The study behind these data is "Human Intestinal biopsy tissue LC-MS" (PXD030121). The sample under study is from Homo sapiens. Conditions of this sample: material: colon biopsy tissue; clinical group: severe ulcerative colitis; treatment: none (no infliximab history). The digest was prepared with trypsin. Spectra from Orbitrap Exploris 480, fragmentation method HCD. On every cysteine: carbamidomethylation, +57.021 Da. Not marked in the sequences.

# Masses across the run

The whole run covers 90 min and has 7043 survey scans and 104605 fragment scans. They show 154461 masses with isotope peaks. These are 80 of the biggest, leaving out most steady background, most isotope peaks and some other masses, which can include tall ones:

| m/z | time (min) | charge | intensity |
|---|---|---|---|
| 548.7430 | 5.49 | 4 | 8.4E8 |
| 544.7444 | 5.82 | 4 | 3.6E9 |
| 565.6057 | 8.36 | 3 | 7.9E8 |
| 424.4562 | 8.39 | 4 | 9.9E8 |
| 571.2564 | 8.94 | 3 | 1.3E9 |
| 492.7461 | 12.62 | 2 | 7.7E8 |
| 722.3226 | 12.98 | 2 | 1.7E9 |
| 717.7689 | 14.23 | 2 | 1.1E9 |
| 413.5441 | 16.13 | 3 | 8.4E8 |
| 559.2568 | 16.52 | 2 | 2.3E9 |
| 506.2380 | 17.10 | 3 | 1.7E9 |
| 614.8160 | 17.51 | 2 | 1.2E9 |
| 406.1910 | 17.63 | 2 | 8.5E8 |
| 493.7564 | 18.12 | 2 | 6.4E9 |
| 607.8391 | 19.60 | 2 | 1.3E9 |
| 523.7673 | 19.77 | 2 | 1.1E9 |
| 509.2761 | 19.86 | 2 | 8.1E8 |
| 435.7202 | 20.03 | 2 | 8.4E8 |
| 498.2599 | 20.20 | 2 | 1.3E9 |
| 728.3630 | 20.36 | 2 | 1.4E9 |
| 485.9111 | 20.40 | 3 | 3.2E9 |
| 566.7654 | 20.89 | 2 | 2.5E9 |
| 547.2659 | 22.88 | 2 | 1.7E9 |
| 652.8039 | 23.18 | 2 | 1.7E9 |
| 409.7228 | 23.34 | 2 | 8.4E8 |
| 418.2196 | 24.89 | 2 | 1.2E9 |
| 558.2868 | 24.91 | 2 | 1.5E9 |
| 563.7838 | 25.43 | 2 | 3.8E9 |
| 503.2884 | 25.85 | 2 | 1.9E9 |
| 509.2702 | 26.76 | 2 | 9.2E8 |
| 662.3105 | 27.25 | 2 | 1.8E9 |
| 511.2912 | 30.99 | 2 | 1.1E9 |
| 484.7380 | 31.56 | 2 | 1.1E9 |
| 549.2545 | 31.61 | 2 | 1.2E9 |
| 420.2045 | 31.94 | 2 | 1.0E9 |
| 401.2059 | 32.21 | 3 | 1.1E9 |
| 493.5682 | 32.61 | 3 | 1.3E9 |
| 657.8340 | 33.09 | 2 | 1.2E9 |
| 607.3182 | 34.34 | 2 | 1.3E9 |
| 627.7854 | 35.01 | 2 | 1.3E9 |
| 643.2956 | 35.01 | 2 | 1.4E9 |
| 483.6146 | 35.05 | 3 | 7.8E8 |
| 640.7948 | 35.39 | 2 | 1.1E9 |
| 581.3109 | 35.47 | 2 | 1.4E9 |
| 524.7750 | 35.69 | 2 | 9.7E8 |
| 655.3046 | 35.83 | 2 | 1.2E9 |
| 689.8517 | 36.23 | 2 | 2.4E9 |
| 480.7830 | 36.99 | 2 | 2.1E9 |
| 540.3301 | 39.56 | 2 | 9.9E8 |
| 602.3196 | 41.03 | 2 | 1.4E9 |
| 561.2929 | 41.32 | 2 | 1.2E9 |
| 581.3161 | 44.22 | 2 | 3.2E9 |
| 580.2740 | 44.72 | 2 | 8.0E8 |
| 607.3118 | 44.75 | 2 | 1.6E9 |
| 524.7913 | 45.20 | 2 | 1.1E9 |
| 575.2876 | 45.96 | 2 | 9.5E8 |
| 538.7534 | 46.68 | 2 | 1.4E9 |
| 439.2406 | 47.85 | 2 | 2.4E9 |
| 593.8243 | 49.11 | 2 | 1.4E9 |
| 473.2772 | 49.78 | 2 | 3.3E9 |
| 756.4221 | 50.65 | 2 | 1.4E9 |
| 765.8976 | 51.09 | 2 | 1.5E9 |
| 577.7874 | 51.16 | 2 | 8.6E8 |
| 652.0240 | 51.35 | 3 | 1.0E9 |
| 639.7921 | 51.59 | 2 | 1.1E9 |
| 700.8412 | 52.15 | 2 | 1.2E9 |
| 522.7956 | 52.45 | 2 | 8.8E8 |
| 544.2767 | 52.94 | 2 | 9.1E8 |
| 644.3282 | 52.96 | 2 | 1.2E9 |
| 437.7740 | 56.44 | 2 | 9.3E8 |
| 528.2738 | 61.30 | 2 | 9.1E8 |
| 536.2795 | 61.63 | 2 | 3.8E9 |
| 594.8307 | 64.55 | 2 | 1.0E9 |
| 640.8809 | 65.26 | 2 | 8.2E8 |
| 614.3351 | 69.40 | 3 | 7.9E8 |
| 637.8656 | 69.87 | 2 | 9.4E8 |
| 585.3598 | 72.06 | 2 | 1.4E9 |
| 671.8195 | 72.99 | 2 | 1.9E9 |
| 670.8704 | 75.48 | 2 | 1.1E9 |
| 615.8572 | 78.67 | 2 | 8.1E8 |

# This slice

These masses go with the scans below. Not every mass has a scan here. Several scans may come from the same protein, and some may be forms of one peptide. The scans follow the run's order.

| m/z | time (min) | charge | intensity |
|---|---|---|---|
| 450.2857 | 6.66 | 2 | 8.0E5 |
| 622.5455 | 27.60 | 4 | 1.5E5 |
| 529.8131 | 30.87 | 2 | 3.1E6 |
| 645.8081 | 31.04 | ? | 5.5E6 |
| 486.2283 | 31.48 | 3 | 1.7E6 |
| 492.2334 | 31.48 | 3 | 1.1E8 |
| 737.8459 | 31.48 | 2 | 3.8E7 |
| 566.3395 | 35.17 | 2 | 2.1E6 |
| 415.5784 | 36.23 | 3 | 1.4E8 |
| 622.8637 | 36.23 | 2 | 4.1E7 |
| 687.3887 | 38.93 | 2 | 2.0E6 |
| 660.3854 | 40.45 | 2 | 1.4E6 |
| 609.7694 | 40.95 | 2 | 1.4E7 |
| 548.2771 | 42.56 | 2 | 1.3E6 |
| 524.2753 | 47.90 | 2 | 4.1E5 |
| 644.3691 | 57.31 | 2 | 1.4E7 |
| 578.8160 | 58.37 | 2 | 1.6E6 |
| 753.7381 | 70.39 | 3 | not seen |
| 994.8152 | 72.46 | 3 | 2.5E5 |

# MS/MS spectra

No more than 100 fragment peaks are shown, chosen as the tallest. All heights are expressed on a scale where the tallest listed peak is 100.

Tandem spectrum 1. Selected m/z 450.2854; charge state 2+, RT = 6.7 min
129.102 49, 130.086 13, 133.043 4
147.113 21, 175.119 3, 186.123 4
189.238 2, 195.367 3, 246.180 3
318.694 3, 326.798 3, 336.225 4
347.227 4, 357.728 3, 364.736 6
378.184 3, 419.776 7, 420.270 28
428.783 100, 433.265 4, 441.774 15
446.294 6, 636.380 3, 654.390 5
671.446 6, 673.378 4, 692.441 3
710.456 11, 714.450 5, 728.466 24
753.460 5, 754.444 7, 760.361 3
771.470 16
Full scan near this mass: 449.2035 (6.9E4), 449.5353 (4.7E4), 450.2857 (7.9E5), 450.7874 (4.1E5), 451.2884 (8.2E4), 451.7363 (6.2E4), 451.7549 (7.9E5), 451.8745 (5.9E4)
Rank 1: KGPK(+43.01)VTVK
Assignment confidence: likely
Alternative assignments: K(+43.01)GPKVTVK, unlikely
The site of the modification is ambiguous.
Annotated peaks (top candidate): y1-H2O+ = 129.102, y1+ = 147.113, y7+ = 771.470, p-NH3++ = 441.774, y1-NH3+ = 130.086, y7-NH3+ = 754.444, y4+ = 446.294, y6+ = 714.450, b6+ = 654.390, b7+ = 753.460, b2+ = 186.123, y3+ = 347.227, y2+ = 246.180, y6++ = 357.728, b6-H2O+ = 636.380, b6-H2O++ = 318.694

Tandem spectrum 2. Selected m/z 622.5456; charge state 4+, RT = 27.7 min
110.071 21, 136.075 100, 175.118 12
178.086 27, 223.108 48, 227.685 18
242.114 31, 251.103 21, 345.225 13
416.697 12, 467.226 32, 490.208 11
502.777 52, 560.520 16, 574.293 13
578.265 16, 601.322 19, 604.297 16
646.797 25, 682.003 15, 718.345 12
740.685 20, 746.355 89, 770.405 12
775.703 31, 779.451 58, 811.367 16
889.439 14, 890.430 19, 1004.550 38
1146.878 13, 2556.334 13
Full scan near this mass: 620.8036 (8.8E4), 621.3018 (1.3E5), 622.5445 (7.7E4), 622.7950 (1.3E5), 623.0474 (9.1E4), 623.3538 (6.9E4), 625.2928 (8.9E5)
Rank 1: YSPPHNGLLTDHHESLDNDVAR
Assignment confidence: probable
Annotated peaks: Y immonium = 136.075, y20+++ = 746.355, a2+ = 223.108, y11++ = 646.797, b2+ = 251.103, H immonium = 110.071, y10++ = 578.265, y14++ = 811.367, y8+ = 889.439, y3+ = 345.225, y5+ = 574.293, y1+ = 175.118

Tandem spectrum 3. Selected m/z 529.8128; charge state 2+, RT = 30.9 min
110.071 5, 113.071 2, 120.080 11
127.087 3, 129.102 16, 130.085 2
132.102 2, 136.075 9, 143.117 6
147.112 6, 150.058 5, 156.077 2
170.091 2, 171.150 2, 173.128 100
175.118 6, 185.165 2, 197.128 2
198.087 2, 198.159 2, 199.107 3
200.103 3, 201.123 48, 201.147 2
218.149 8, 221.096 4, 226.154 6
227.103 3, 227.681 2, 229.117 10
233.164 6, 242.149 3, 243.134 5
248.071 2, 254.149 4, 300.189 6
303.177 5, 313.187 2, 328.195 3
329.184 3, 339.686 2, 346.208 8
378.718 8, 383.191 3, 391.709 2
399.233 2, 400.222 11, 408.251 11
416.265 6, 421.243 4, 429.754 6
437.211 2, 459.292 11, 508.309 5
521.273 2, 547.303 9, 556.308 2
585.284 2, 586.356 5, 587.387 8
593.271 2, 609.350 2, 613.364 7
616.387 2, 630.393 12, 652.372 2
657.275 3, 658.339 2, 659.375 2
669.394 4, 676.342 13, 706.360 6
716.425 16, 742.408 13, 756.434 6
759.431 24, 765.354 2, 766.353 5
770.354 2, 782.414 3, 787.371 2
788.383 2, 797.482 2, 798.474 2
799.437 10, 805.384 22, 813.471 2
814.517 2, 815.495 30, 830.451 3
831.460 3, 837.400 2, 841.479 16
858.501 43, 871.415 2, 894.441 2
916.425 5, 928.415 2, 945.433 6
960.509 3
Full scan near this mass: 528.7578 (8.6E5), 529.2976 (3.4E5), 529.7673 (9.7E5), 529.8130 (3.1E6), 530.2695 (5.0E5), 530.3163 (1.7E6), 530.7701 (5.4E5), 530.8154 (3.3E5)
Rank 1: SIVEK(+43.01)IQAK
Assignment confidence: probable
Annotated peaks: a2+ = 173.128, b2+ = 201.123, y7+ = 858.501, y6+ = 759.431, b7+ = 841.479, y1-H2O+ = 129.102, y6-NH3+ = 742.408, y5+ = 630.393, y4+ = 459.292, internal-VE = 229.117, y2+ = 218.149, y3+ = 346.208, y5-NH3+ = 613.364, b3+ = 300.189, y7++ = 429.754, y1+ = 147.112, b7++ = 421.243, y3-NH3+ = 329.184, internal-IQ = 242.149, y3-H2O+ = 328.195, internal-QA = 200.103, y1-NH3+ = 130.085, internal-IQA = 313.187

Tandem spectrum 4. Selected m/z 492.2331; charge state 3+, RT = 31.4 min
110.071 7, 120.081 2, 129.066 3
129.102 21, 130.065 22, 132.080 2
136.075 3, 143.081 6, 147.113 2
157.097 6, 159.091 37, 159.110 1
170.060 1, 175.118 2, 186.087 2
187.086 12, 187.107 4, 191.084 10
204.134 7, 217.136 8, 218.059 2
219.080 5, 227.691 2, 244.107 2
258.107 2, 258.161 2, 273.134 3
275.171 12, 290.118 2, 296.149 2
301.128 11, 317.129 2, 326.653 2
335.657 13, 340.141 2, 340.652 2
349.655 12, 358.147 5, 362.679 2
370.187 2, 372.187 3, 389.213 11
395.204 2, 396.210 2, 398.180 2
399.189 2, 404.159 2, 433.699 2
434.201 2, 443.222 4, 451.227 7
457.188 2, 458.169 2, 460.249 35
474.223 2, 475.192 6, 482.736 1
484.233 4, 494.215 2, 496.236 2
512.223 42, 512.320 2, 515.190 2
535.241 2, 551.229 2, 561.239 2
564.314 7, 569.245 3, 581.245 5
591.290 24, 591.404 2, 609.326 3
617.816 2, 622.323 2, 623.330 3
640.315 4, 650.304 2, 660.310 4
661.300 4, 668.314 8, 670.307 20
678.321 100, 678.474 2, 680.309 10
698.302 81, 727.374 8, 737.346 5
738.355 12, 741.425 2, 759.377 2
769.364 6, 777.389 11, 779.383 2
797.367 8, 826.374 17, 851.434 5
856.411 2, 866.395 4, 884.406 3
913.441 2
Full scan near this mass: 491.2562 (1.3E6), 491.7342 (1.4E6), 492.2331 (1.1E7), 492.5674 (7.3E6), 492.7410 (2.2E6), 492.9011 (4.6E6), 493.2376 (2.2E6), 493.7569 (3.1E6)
Rank 1: HYGPGWVSMANAGK
Assignment confidence: confident
Annotated peaks: y7+ = 678.321, b6+ = 698.302, b5+ = 512.223, W immonium = 159.091, y5+ = 460.249, y6+ = 591.290, y1-H2O+ = 129.102, a6+ = 670.307, b6++ = 349.655, y3+ = 275.171, y8+ = 777.389, b2+ = 301.128, y4+ = 389.213, internal-SM-CO = 191.084, b7+ = 797.367, y2+ = 204.134, H immonium = 110.071, internal-SM = 219.080, b3+ = 358.147, b8-H2O+ = 866.395, y5-NH3+ = 443.222, y7-H2O+ = 660.310, y7-NH3+ = 661.300, y2-NH3+ = 187.107, a2+ = 273.134, internal-AG = 129.066, b8+ = 884.406, y4-NH3+ = 372.187, Y immonium = 136.075, y1+ = 147.113, b5-H2O+ = 494.215, y8-H2O+ = 759.377, internal-AN = 186.087, internal-SMA = 290.118, a8+ = 856.411, internal-SMAN = 404.159, internal-GW = 244.107, b7++ = 399.189, internal-MAN = 317.129, y6++ = 296.149, b6-H2O++ = 340.652, internal-GPGW = 398.180, b3-H2O+ = 340.141, b8-H2O++ = 433.699

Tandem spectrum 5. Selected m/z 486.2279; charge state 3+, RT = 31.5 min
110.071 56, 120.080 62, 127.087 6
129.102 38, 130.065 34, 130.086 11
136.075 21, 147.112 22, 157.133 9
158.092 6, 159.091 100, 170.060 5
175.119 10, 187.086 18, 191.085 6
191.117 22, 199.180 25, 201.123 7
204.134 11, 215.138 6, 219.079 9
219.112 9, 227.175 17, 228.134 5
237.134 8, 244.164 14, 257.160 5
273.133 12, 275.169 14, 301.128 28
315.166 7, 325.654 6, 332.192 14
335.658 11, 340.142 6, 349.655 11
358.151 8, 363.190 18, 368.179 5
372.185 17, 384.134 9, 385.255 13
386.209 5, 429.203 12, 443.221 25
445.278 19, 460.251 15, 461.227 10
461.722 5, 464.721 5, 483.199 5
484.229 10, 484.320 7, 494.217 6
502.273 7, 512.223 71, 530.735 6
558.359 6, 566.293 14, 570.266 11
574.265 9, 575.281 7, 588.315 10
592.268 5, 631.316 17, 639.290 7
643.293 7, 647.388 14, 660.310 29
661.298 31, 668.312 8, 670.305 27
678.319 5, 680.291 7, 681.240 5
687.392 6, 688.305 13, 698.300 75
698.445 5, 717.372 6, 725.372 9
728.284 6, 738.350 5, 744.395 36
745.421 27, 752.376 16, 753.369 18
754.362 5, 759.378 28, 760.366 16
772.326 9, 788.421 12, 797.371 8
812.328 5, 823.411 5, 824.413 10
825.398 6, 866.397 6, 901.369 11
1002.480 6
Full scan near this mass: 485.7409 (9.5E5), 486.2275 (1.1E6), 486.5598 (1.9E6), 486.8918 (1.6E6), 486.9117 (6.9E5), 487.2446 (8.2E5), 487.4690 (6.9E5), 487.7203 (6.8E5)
Compared with scan 4, this peptide measures about 18.02 Da lighter. Shared peaks include that scan's b5+, b6+, b6++, b7+, y1+, y2+, y3+ and y5+. Moved by the same mass: scan 4's b8+ to 866.397, y7+ to 660.310, y8+ to 759.378.
Rank 1: HYGPGWVS(-18.01)MANAGK
Assignment confidence: probable
Annotated peaks: W immonium = 159.091, b6+ = 698.300, b5+ = 512.223, H immonium = 110.071, y1-H2O+ = 129.102, y7+ = 660.310, y8+ = 759.378, b2+ = 301.128, a6+ = 670.305, y5-NH3+ = 443.221, y1+ = 147.112, Y immonium = 136.075, y4-NH3+ = 372.185, y5+ = 460.251, y3+ = 275.169, a2+ = 273.133, y12-NH3++ = 570.266, y2+ = 204.134, b6++ = 349.655, y1-NH3+ = 130.086, a5+ = 484.229, y6-NH3+ = 574.265, b3+ = 358.151, b7+ = 797.371, b6-H2O+ = 680.291, y7-NH3+ = 643.293, b3-H2O+ = 340.142, b5-H2O+ = 494.217, y10+ = 1002.480, b8+ = 866.397, y3-H2O+ = 257.160, y9-NH3++ = 464.721

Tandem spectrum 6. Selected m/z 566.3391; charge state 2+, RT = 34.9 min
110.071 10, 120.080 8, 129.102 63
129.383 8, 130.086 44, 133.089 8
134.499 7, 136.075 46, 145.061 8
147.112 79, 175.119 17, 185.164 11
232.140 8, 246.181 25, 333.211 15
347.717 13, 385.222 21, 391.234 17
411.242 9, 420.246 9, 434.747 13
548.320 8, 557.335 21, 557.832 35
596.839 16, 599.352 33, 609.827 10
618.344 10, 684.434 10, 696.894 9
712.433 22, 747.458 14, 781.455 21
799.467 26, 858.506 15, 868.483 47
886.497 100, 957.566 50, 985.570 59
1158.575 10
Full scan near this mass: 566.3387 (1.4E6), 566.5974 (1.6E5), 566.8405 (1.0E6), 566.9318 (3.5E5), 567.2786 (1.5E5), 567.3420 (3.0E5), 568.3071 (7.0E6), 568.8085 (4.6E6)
Rank 1: RIDITLSSVK
Assignment confidence: confident
Annotated peaks: b8+ = 886.497, y1+ = 147.112, y1-H2O+ = 129.102, b9+ = 985.570, y9-H2O+ = 957.566, b8-H2O+ = 868.483, y1-NH3+ = 130.086, p-NH3++ = 557.832, b5+ = 599.352, b7+ = 799.467, y2+ = 246.181, b6+ = 712.433, b3+ = 385.222, b7-H2O+ = 781.455, p-H2O++ = 557.335, b7-H2O++ = 391.234, y3+ = 333.211, a8+ = 858.506, y7+ = 747.458, b6-H2O++ = 347.717, b8-H2O++ = 434.747, a6+ = 684.434, y4+ = 420.246

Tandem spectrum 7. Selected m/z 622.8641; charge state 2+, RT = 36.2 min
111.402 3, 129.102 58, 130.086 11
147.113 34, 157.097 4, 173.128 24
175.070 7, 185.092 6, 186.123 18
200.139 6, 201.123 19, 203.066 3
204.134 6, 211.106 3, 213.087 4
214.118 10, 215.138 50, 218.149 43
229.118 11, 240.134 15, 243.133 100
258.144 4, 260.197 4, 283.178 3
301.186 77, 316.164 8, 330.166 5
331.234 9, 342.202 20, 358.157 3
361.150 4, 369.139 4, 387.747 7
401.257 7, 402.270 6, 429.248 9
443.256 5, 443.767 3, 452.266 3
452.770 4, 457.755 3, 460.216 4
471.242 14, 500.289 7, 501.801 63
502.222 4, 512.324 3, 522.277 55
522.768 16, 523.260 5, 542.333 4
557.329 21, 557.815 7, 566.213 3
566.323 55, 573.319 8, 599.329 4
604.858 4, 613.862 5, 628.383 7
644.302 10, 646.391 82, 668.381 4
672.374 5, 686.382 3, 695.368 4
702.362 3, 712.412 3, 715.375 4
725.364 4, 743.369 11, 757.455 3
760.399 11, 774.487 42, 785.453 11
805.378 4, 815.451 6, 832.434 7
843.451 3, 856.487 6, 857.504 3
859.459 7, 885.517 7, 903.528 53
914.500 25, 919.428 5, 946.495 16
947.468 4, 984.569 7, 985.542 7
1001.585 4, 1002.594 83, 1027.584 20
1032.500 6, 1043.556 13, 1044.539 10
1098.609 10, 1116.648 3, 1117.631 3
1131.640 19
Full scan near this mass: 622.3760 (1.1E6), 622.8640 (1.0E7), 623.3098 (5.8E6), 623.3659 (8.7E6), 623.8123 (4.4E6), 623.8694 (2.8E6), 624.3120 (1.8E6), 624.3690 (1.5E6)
Rank 1: IEVEKPFAIAK
Assignment confidence: confident
Annotated peaks: b2+ = 243.133, y9+ = 1002.594, y6+ = 646.391, y9++ = 501.801, y1-H2O+ = 129.102, y10++ = 566.323, y8+ = 903.528, a2+ = 215.138, y2+ = 218.149, y7+ = 774.487, y1+ = 147.113, b8+ = 914.500, b3+ = 342.202, b9+ = 1027.584, y2-NH3+ = 201.123, y10+ = 1131.640, internal-EK-H2O = 240.134, b4+ = 471.242, y1-NH3+ = 130.086, internal-EV = 229.118, b10+ = 1098.609, y3+ = 331.234, internal-PFAI = 429.248, internal-PFA = 316.164, y10-NH3++ = 557.815, internal-PFAIA = 500.289, y7++ = 387.747, y8-H2O+ = 885.517, y4+ = 402.270, y2-H2O+ = 200.139, y8-H2O++ = 443.256, p-H2O++ = 613.862, internal-EK = 258.144, y8++ isotope = 452.770, y8++ = 452.266, y7-NH3+ = 757.455, internal-EVE = 358.157, b7+ = 843.451, internal-EV-H2O = 211.106, b8++ = 457.755

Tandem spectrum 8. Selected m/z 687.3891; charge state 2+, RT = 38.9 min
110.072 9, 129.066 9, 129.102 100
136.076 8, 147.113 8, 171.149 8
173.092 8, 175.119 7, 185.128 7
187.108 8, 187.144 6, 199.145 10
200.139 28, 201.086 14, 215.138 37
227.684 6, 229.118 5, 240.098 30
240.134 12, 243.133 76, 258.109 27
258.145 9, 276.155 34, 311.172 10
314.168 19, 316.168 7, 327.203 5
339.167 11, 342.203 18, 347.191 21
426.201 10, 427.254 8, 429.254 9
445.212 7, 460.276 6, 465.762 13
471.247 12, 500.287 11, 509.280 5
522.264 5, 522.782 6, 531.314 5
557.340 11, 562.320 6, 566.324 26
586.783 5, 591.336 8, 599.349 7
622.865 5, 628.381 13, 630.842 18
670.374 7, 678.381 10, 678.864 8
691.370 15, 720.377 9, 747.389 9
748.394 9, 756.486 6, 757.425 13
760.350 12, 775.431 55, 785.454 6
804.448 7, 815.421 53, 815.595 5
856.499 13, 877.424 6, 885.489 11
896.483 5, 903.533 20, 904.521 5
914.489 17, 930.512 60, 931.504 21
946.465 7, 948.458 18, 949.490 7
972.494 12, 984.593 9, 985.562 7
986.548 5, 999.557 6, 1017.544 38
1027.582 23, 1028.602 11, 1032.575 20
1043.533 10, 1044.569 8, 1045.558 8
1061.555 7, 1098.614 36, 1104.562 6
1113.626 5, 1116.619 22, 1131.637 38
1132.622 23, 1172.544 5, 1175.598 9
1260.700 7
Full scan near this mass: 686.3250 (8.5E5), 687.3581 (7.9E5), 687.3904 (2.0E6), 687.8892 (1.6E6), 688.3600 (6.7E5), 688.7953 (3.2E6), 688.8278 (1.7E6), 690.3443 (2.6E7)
Compared with scan 7, this peptide measures about 129.05 Da heavier. Recurring here: scan 7's b2+, b3+, b4+, b8+, b9+ and b10+. Shifted by that mass: scan 7's y1+ to 276.155 (y2+ here), y2+ to 347.191 (y3+ here), y3+ to 460.276 (y4+ here), y4+ to 531.314 (y5+ here), y6+ to 775.431 (y7+ here).
Rank 1: IEVEKPFAIAKE
Assignment confidence: confident
Annotated peaks: b2+ = 243.133, y7+ = 775.431, y10+ = 1131.637, a2+ = 215.138, b10+ = 1098.614, y2+ = 276.155, y10++ = 566.324, b9+ = 1027.582, y3+ = 347.191, y9+ = 1032.575, y8+ = 903.533, y11++ = 630.842, b3+ = 342.203, b8+ = 914.489, y7-H2O+ = 757.425, internal-PFAIAK = 628.381, b4+ = 471.247, internal-PFAIA = 500.287, y6+ = 678.381, y2-H2O+ = 258.145, p-NH3++ = 678.864, internal-PFA = 316.168, y11+ = 1260.700, b5+ = 599.349, y4+ = 460.276, y5+ = 531.314, b8-H2O+ = 896.483, y10-H2O+ = 1113.626
Apparently also in the isolation window: IAELMPGASGAEVK (2+), giving y1+ = 147.113, b2+ = 185.128, b3+ = 314.168, b4+ = 427.254, y9+ = 815.421, y10+ = 946.465

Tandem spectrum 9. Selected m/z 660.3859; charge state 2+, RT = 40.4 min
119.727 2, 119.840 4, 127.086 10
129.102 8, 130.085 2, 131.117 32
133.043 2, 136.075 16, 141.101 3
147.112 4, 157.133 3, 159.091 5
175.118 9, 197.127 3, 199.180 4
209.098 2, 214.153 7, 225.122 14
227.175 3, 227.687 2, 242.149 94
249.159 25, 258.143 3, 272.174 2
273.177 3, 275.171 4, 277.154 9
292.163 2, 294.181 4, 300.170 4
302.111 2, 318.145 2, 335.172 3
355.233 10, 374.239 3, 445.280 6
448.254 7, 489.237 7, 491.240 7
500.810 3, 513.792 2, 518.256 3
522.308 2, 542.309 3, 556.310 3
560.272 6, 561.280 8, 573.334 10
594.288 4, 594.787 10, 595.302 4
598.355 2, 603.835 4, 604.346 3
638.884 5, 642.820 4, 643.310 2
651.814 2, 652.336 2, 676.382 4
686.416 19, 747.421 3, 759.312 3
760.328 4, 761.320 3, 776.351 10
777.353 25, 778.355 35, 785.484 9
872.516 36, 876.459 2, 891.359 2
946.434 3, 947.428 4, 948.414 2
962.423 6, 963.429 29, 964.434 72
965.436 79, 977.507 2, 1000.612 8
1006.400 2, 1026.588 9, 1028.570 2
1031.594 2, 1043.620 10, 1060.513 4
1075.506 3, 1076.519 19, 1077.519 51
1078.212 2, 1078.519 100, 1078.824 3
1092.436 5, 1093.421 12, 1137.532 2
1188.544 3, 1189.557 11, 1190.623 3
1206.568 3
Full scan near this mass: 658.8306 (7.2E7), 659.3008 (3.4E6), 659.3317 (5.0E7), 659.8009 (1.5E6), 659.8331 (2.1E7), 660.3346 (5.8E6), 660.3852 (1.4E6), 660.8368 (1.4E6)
Rank 1: IYK(+43.01)SVIQAVQK
Assignment confidence: probable
Annotated peaks: y8+ = 872.516, a2+ = 249.159, y6+ = 686.416, Y immonium = 136.075, y5+ = 573.334, y9+ = 1043.620, b2+ = 277.154, y9-NH3+ = 1026.588, y7+ = 785.484, y1-H2O+ = 129.102, b3+ = 448.254, y4+ = 445.280, y1+ = 147.112, y2+ = 275.171, y2-NH3+ = 258.143, y5-NH3+ = 556.310, b4-NH3+ = 518.256, y3+ = 374.239, y9++ = 522.308, y1-NH3+ = 130.085, b9-NH3+ = 1028.570

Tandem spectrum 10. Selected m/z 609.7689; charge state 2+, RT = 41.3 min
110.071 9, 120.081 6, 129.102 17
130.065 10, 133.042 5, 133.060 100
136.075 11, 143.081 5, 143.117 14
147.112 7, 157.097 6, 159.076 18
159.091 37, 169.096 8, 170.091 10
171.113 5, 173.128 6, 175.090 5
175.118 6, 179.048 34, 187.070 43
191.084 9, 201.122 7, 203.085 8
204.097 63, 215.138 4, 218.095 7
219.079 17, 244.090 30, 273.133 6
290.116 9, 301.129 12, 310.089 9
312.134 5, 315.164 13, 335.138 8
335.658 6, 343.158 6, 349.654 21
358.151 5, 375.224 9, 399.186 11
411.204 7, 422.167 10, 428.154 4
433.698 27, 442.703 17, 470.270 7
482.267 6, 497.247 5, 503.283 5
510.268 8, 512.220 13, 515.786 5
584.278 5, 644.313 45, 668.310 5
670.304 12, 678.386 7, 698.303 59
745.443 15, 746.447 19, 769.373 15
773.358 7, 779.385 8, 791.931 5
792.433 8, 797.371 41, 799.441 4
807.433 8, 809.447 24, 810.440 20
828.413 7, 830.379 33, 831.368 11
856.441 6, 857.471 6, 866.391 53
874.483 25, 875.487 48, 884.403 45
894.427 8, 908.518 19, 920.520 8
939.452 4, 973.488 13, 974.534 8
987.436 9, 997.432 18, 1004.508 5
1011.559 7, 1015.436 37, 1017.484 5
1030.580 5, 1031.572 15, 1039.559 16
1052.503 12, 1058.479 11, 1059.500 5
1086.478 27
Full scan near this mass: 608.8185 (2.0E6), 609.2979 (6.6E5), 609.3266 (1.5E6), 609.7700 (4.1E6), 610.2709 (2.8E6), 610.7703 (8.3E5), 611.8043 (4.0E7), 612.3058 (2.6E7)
Compared with scan 4, this peptide measures about 256.15 Da lighter. The peaks in common include that scan's b2+, b3+, b5+, b6+, b6++, b7+, b7++ and b8+. Shifted by that mass: scan 4's y4+ to 133.060 (y1+ here), y5+ to 204.097 (y2+ here), y6+ to 335.138 (y3+ here), y7+ to 422.167 (y4+ here).
Rank 1: HYGPGWVSMAN
Assignment confidence: confident
Annotated peaks: y1+ = 133.060, y2+ = 204.097, b6+ = 698.303, b8-H2O+ = 866.391, b8+ = 884.403, y2-NH3+ = 187.070, b7+ = 797.371, b9+ = 1015.436, W immonium = 159.091, b10+ = 1086.478, b8-H2O++ = 433.698, b6++ = 349.654, b9-H2O+ = 997.432, internal-SM = 219.079, b8++ = 442.703, a7+ = 769.373, b5+ = 512.220, a6+ = 670.304, b2+ = 301.129, Y immonium = 136.075, b7++ = 399.186, a10+ = 1058.479, y4+ = 422.167, H immonium = 110.071, internal-SMA = 290.116, internal-SM-CO = 191.084, y3+ = 335.138, internal-MA = 203.085, a2+ = 273.133, internal-MA-CO = 175.090, b3+ = 358.151

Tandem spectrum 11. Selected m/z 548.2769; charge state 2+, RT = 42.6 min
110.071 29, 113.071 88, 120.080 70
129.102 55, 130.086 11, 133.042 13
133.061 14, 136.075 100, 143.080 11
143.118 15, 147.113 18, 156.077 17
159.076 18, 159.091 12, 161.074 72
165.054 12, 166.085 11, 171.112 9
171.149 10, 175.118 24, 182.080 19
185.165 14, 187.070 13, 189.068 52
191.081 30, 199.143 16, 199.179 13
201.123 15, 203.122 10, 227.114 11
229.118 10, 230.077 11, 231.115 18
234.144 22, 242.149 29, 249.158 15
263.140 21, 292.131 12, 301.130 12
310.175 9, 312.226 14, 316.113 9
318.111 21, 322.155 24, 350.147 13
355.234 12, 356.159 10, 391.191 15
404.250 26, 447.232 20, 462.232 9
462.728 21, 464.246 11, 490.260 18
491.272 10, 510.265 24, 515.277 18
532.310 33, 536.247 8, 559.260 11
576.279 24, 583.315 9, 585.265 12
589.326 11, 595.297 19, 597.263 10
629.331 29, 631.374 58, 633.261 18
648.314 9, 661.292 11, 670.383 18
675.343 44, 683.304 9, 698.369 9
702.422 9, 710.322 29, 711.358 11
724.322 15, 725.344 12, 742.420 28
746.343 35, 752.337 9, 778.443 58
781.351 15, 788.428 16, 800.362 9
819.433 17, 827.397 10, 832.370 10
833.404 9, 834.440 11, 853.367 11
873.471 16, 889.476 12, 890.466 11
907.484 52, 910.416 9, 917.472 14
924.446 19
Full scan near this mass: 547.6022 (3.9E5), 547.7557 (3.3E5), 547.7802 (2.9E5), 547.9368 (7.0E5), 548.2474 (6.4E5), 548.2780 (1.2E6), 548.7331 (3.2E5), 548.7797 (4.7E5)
Rank 1: GMEFVQGLSK
Assignment confidence: confident
Annotated peaks: a2+ = 161.074, F immonium = 120.080, y6+ = 631.374, y7+ = 778.443, y1-H2O+ = 129.102, b2+ = 189.068, y8+ = 907.484, y5+ = 532.310, y4+ = 404.250, y2+ = 234.144, b3+ = 318.111, y5-NH3+ = 515.277, y1+ = 147.113, y8-H2O+ = 889.476, y1-NH3+ = 130.086, y8-NH3+ = 890.466

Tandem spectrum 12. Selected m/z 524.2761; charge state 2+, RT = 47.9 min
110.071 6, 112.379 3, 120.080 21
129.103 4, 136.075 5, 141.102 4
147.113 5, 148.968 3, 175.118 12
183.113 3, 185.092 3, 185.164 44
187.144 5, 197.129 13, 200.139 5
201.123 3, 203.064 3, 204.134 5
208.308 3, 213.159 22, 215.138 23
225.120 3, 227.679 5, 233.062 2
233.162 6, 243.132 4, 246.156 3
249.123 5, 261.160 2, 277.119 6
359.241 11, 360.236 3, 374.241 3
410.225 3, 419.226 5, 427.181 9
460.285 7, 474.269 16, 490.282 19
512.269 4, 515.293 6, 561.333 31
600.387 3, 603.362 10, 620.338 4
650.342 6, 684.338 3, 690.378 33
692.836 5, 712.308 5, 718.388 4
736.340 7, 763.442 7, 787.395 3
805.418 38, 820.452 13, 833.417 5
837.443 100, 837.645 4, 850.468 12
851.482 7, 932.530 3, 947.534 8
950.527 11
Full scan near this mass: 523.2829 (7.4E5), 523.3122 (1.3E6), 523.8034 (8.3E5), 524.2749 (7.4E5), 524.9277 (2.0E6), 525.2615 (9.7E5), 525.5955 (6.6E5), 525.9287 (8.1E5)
Rank 1: EISDLMLAR
Assignment confidence: confident
Annotated peaks: y7+ = 805.418, a2+ = 215.138, y4+ = 490.282, y1+ = 175.118, y3+ = 359.241, y5+ = 603.362, b4-H2O+ = 427.181, y6+ = 718.388, b2+ = 243.132, y2+ = 246.156, b2-H2O+ = 225.120

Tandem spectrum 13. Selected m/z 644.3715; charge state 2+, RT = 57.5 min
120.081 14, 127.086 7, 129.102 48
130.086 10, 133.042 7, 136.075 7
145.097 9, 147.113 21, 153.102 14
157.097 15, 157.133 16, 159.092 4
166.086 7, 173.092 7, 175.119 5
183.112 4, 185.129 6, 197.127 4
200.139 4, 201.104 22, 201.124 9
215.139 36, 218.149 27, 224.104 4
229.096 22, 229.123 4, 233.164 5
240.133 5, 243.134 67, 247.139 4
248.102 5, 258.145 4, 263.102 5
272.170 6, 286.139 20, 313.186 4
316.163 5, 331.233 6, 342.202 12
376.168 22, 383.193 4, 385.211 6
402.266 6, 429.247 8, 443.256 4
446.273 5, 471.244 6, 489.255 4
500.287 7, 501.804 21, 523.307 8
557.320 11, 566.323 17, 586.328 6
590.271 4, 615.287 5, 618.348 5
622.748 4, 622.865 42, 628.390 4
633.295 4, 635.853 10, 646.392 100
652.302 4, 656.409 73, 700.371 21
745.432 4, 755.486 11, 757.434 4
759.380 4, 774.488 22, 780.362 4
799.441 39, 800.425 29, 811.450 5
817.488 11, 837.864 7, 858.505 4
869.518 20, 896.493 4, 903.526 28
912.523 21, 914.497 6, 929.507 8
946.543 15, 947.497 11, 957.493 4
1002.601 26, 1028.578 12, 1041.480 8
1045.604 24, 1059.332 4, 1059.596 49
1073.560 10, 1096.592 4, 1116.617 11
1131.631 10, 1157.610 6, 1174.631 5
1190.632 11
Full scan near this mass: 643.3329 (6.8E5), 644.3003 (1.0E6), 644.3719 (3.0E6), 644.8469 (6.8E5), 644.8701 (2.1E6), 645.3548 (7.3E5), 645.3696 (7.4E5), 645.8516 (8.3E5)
Relative to scan 7, the neutral mass is about 43.01 Da heavier. The peaks in common include scan 7's b2+, b3+, b4+, y1+, y2+, y3+, y4+ and y6+. Moved by the same mass, divided by the ion's charge: scan 7's b8+ to 957.493, y7+ to 817.488, y8+ to 946.543, y9+ to 1045.604, y9++ to 523.307.
Rank 1: IEVEK(+43.01)PFAIAK
Assignment confidence: likely
Alternative assignments: (+43.01)-IEVEKPFAIAK, unlikely
The site of the modification is ambiguous.
Annotated peaks (top candidate): y6+ = 646.392, b2+ = 243.134, y1-H2O+ = 129.102, a2+ = 215.139, y2+ = 218.149, y9+ = 1045.604, y1+ = 147.113, y8+ = 946.543, F immonium = 120.081, y9-NH3+ = 1028.578, b3+ = 342.202, y7+ = 817.488, p-NH3++ = 635.853, y1-NH3+ = 130.086, y2-NH3+ = 201.124, y8-NH3+ = 929.507, y9++ = 523.307, internal-PFAI = 429.247, internal-PFAIA = 500.287, y10-NH3+ = 1157.610, y4+ = 402.266, b4+ = 471.244, y3+ = 331.233, y10+ = 1174.631, internal-PFA = 316.163, y2-H2O+ = 200.139, b8+ = 957.493

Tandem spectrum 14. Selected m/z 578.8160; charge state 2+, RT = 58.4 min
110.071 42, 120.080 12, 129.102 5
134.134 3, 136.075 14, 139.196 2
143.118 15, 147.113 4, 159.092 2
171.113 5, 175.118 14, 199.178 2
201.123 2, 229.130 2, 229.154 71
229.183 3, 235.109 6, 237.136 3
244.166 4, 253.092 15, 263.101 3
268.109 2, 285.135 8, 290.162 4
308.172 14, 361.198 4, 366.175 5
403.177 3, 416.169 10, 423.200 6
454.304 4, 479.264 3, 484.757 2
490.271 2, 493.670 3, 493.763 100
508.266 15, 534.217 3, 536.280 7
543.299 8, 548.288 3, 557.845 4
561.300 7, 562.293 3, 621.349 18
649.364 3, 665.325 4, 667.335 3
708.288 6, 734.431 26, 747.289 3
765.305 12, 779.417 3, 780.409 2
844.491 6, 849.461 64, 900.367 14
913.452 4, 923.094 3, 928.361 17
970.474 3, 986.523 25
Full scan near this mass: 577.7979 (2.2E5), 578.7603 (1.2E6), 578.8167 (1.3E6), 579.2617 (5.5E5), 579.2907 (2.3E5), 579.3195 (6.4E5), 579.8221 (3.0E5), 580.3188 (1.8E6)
Rank 1: AVHDLIFWR
Assignment confidence: confident
Annotated peaks: y7++ = 493.763, y6+ = 849.461, H immonium = 110.071, y5+ = 734.431, y7+ = 986.523, y4+ = 621.349, a2+ = 143.118, internal-HD = 253.092, y3+ = 508.266, b3+ = 308.172, y1+ = 175.118, F immonium = 120.080, y8++ = 543.299, b5+ = 536.280, b4+ = 423.200, b2+ = 171.113, internal-HDL = 366.175, b3-H2O+ = 290.162, y2+ = 361.198, internal-HDLI = 479.264, b6+ = 649.364, internal-VH = 237.136, y7-H2O++ = 484.757, W immonium = 159.092

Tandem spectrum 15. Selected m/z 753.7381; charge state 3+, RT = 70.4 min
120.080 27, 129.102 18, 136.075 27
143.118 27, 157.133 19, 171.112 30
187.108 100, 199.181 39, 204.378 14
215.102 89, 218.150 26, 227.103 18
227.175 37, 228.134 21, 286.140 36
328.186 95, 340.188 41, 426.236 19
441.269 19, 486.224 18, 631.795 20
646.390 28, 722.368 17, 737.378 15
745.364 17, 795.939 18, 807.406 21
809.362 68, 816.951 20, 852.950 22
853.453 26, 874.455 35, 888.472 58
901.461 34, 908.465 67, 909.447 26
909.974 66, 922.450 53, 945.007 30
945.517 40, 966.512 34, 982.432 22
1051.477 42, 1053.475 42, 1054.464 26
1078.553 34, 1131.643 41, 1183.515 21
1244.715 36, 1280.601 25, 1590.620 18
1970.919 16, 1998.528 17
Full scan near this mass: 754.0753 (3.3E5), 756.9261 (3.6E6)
Rank 1: DVIIADCGK(+43.01)IEVEKPFAIAK
Assignment confidence: possible
Annotated peaks: a2+ = 187.108, b3+ = 328.186, b2+ = 215.102, y16++ = 909.974, y10+ = 1131.643, y11+ = 1244.715, y15++ = 874.455, y16-NH3++ = 901.461, y17++ = 966.512, y6+ = 646.390, F immonium = 120.080, y2+ = 218.150, b14++ = 807.406, y14++ = 816.951, b4+ = 441.269, y1-H2O+ = 129.102

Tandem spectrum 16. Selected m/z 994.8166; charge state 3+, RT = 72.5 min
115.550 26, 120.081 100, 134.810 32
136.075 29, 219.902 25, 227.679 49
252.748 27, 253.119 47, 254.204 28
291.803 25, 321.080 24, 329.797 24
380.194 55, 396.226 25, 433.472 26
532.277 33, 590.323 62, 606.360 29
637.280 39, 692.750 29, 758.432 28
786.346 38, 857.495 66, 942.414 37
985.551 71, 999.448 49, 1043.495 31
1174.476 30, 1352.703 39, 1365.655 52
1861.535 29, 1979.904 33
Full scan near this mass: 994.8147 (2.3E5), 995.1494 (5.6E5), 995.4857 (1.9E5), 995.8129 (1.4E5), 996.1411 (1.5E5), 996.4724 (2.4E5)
Rank 1: GPPQPLPAVQPSGPINMEETRPEGSYFS
Assignment confidence: probable
Annotated peaks: F immonium = 120.081, b10+ = 985.551, b9+ = 857.495, b6+ = 590.323, b4+ = 380.194, b26++ = 1365.655, y18++ = 999.448, y2+ = 253.119, y7+ = 786.346, y8+ = 942.414, y18-H2O+ = 1979.904, y9+ = 1043.495, internal-PLPAVQ = 606.360, Y immonium = 136.075, b8+ = 758.432, internal-PAVQ = 396.226

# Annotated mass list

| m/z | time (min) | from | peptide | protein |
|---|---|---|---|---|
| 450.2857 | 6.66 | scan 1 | KGPK(+43.01)VTVK (site uncertain) | PPIB |
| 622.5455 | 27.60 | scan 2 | YSPPHNGLLTDHHESLDNDVAR | PALM2AKAP2 |
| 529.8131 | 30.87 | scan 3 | SIVEK(+43.01)IQAK | RTN3 (or a close relative) |
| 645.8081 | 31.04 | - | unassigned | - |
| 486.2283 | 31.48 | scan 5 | HYGPGWVS(-18.01)MANAGK | PPIB |
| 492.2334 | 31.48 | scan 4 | HYGPGWVSMANAGK | PPIB |
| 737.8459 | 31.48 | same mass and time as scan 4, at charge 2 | HYGPGWVSMANAGK | PPIB |
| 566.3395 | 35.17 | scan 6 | RIDITLSSVK | LGALS3BP |
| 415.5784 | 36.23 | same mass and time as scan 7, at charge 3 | IEVEKPFAIAK | PPIB |
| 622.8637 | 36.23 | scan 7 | IEVEKPFAIAK | PPIB |
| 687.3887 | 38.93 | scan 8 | IEVEKPFAIAKE | PPIB |
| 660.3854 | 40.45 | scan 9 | IYK(+43.01)SVIQAVQK | RTN3 (or a close relative) |
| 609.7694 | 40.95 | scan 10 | HYGPGWVSMAN | PPIB |
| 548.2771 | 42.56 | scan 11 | GMEFVQGLSK | RNF213 |
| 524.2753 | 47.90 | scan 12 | EISDLMLAR | ARHGEF11 |
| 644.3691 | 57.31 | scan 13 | IEVEK(+43.01)PFAIAK (site uncertain) | PPIB |
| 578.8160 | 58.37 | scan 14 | AVHDLIFWR | RTN3 (or a close relative) |
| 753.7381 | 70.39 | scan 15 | DVIIADCGK(+43.01)IEVEKPFAIAK (only a guess) | PPIB, if the peptide is right |
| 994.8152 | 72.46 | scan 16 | GPPQPLPAVQPSGPINMEETRPEGSYFS | PALM2AKAP2 |

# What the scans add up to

- Scans 1, 4, 5, 7, 8, 10 and 13: 5 peptides of Peptidyl-prolyl cis-trans isomerase B (PPIB, P23284). These scans cover residues 38-45, 132-145 and 205-216 of its 216 residues. Scan 15 may belong here too.
- Scans 2 and 16: 2 peptides of PALM2-AKAP2 fusion protein (PALM2AKAP2, Q9Y2D5). These scans cover residues 261-282 and 886-913 of its 1103 residues.
- Scans 3, 9 and 14: 3 peptides of Isoform 3 of Reticulon-3 (RTN3, O95197-3). These scans cover residues 47-55, 99-109 and 218-226 of its 236 residues. Each could also come from a close relative.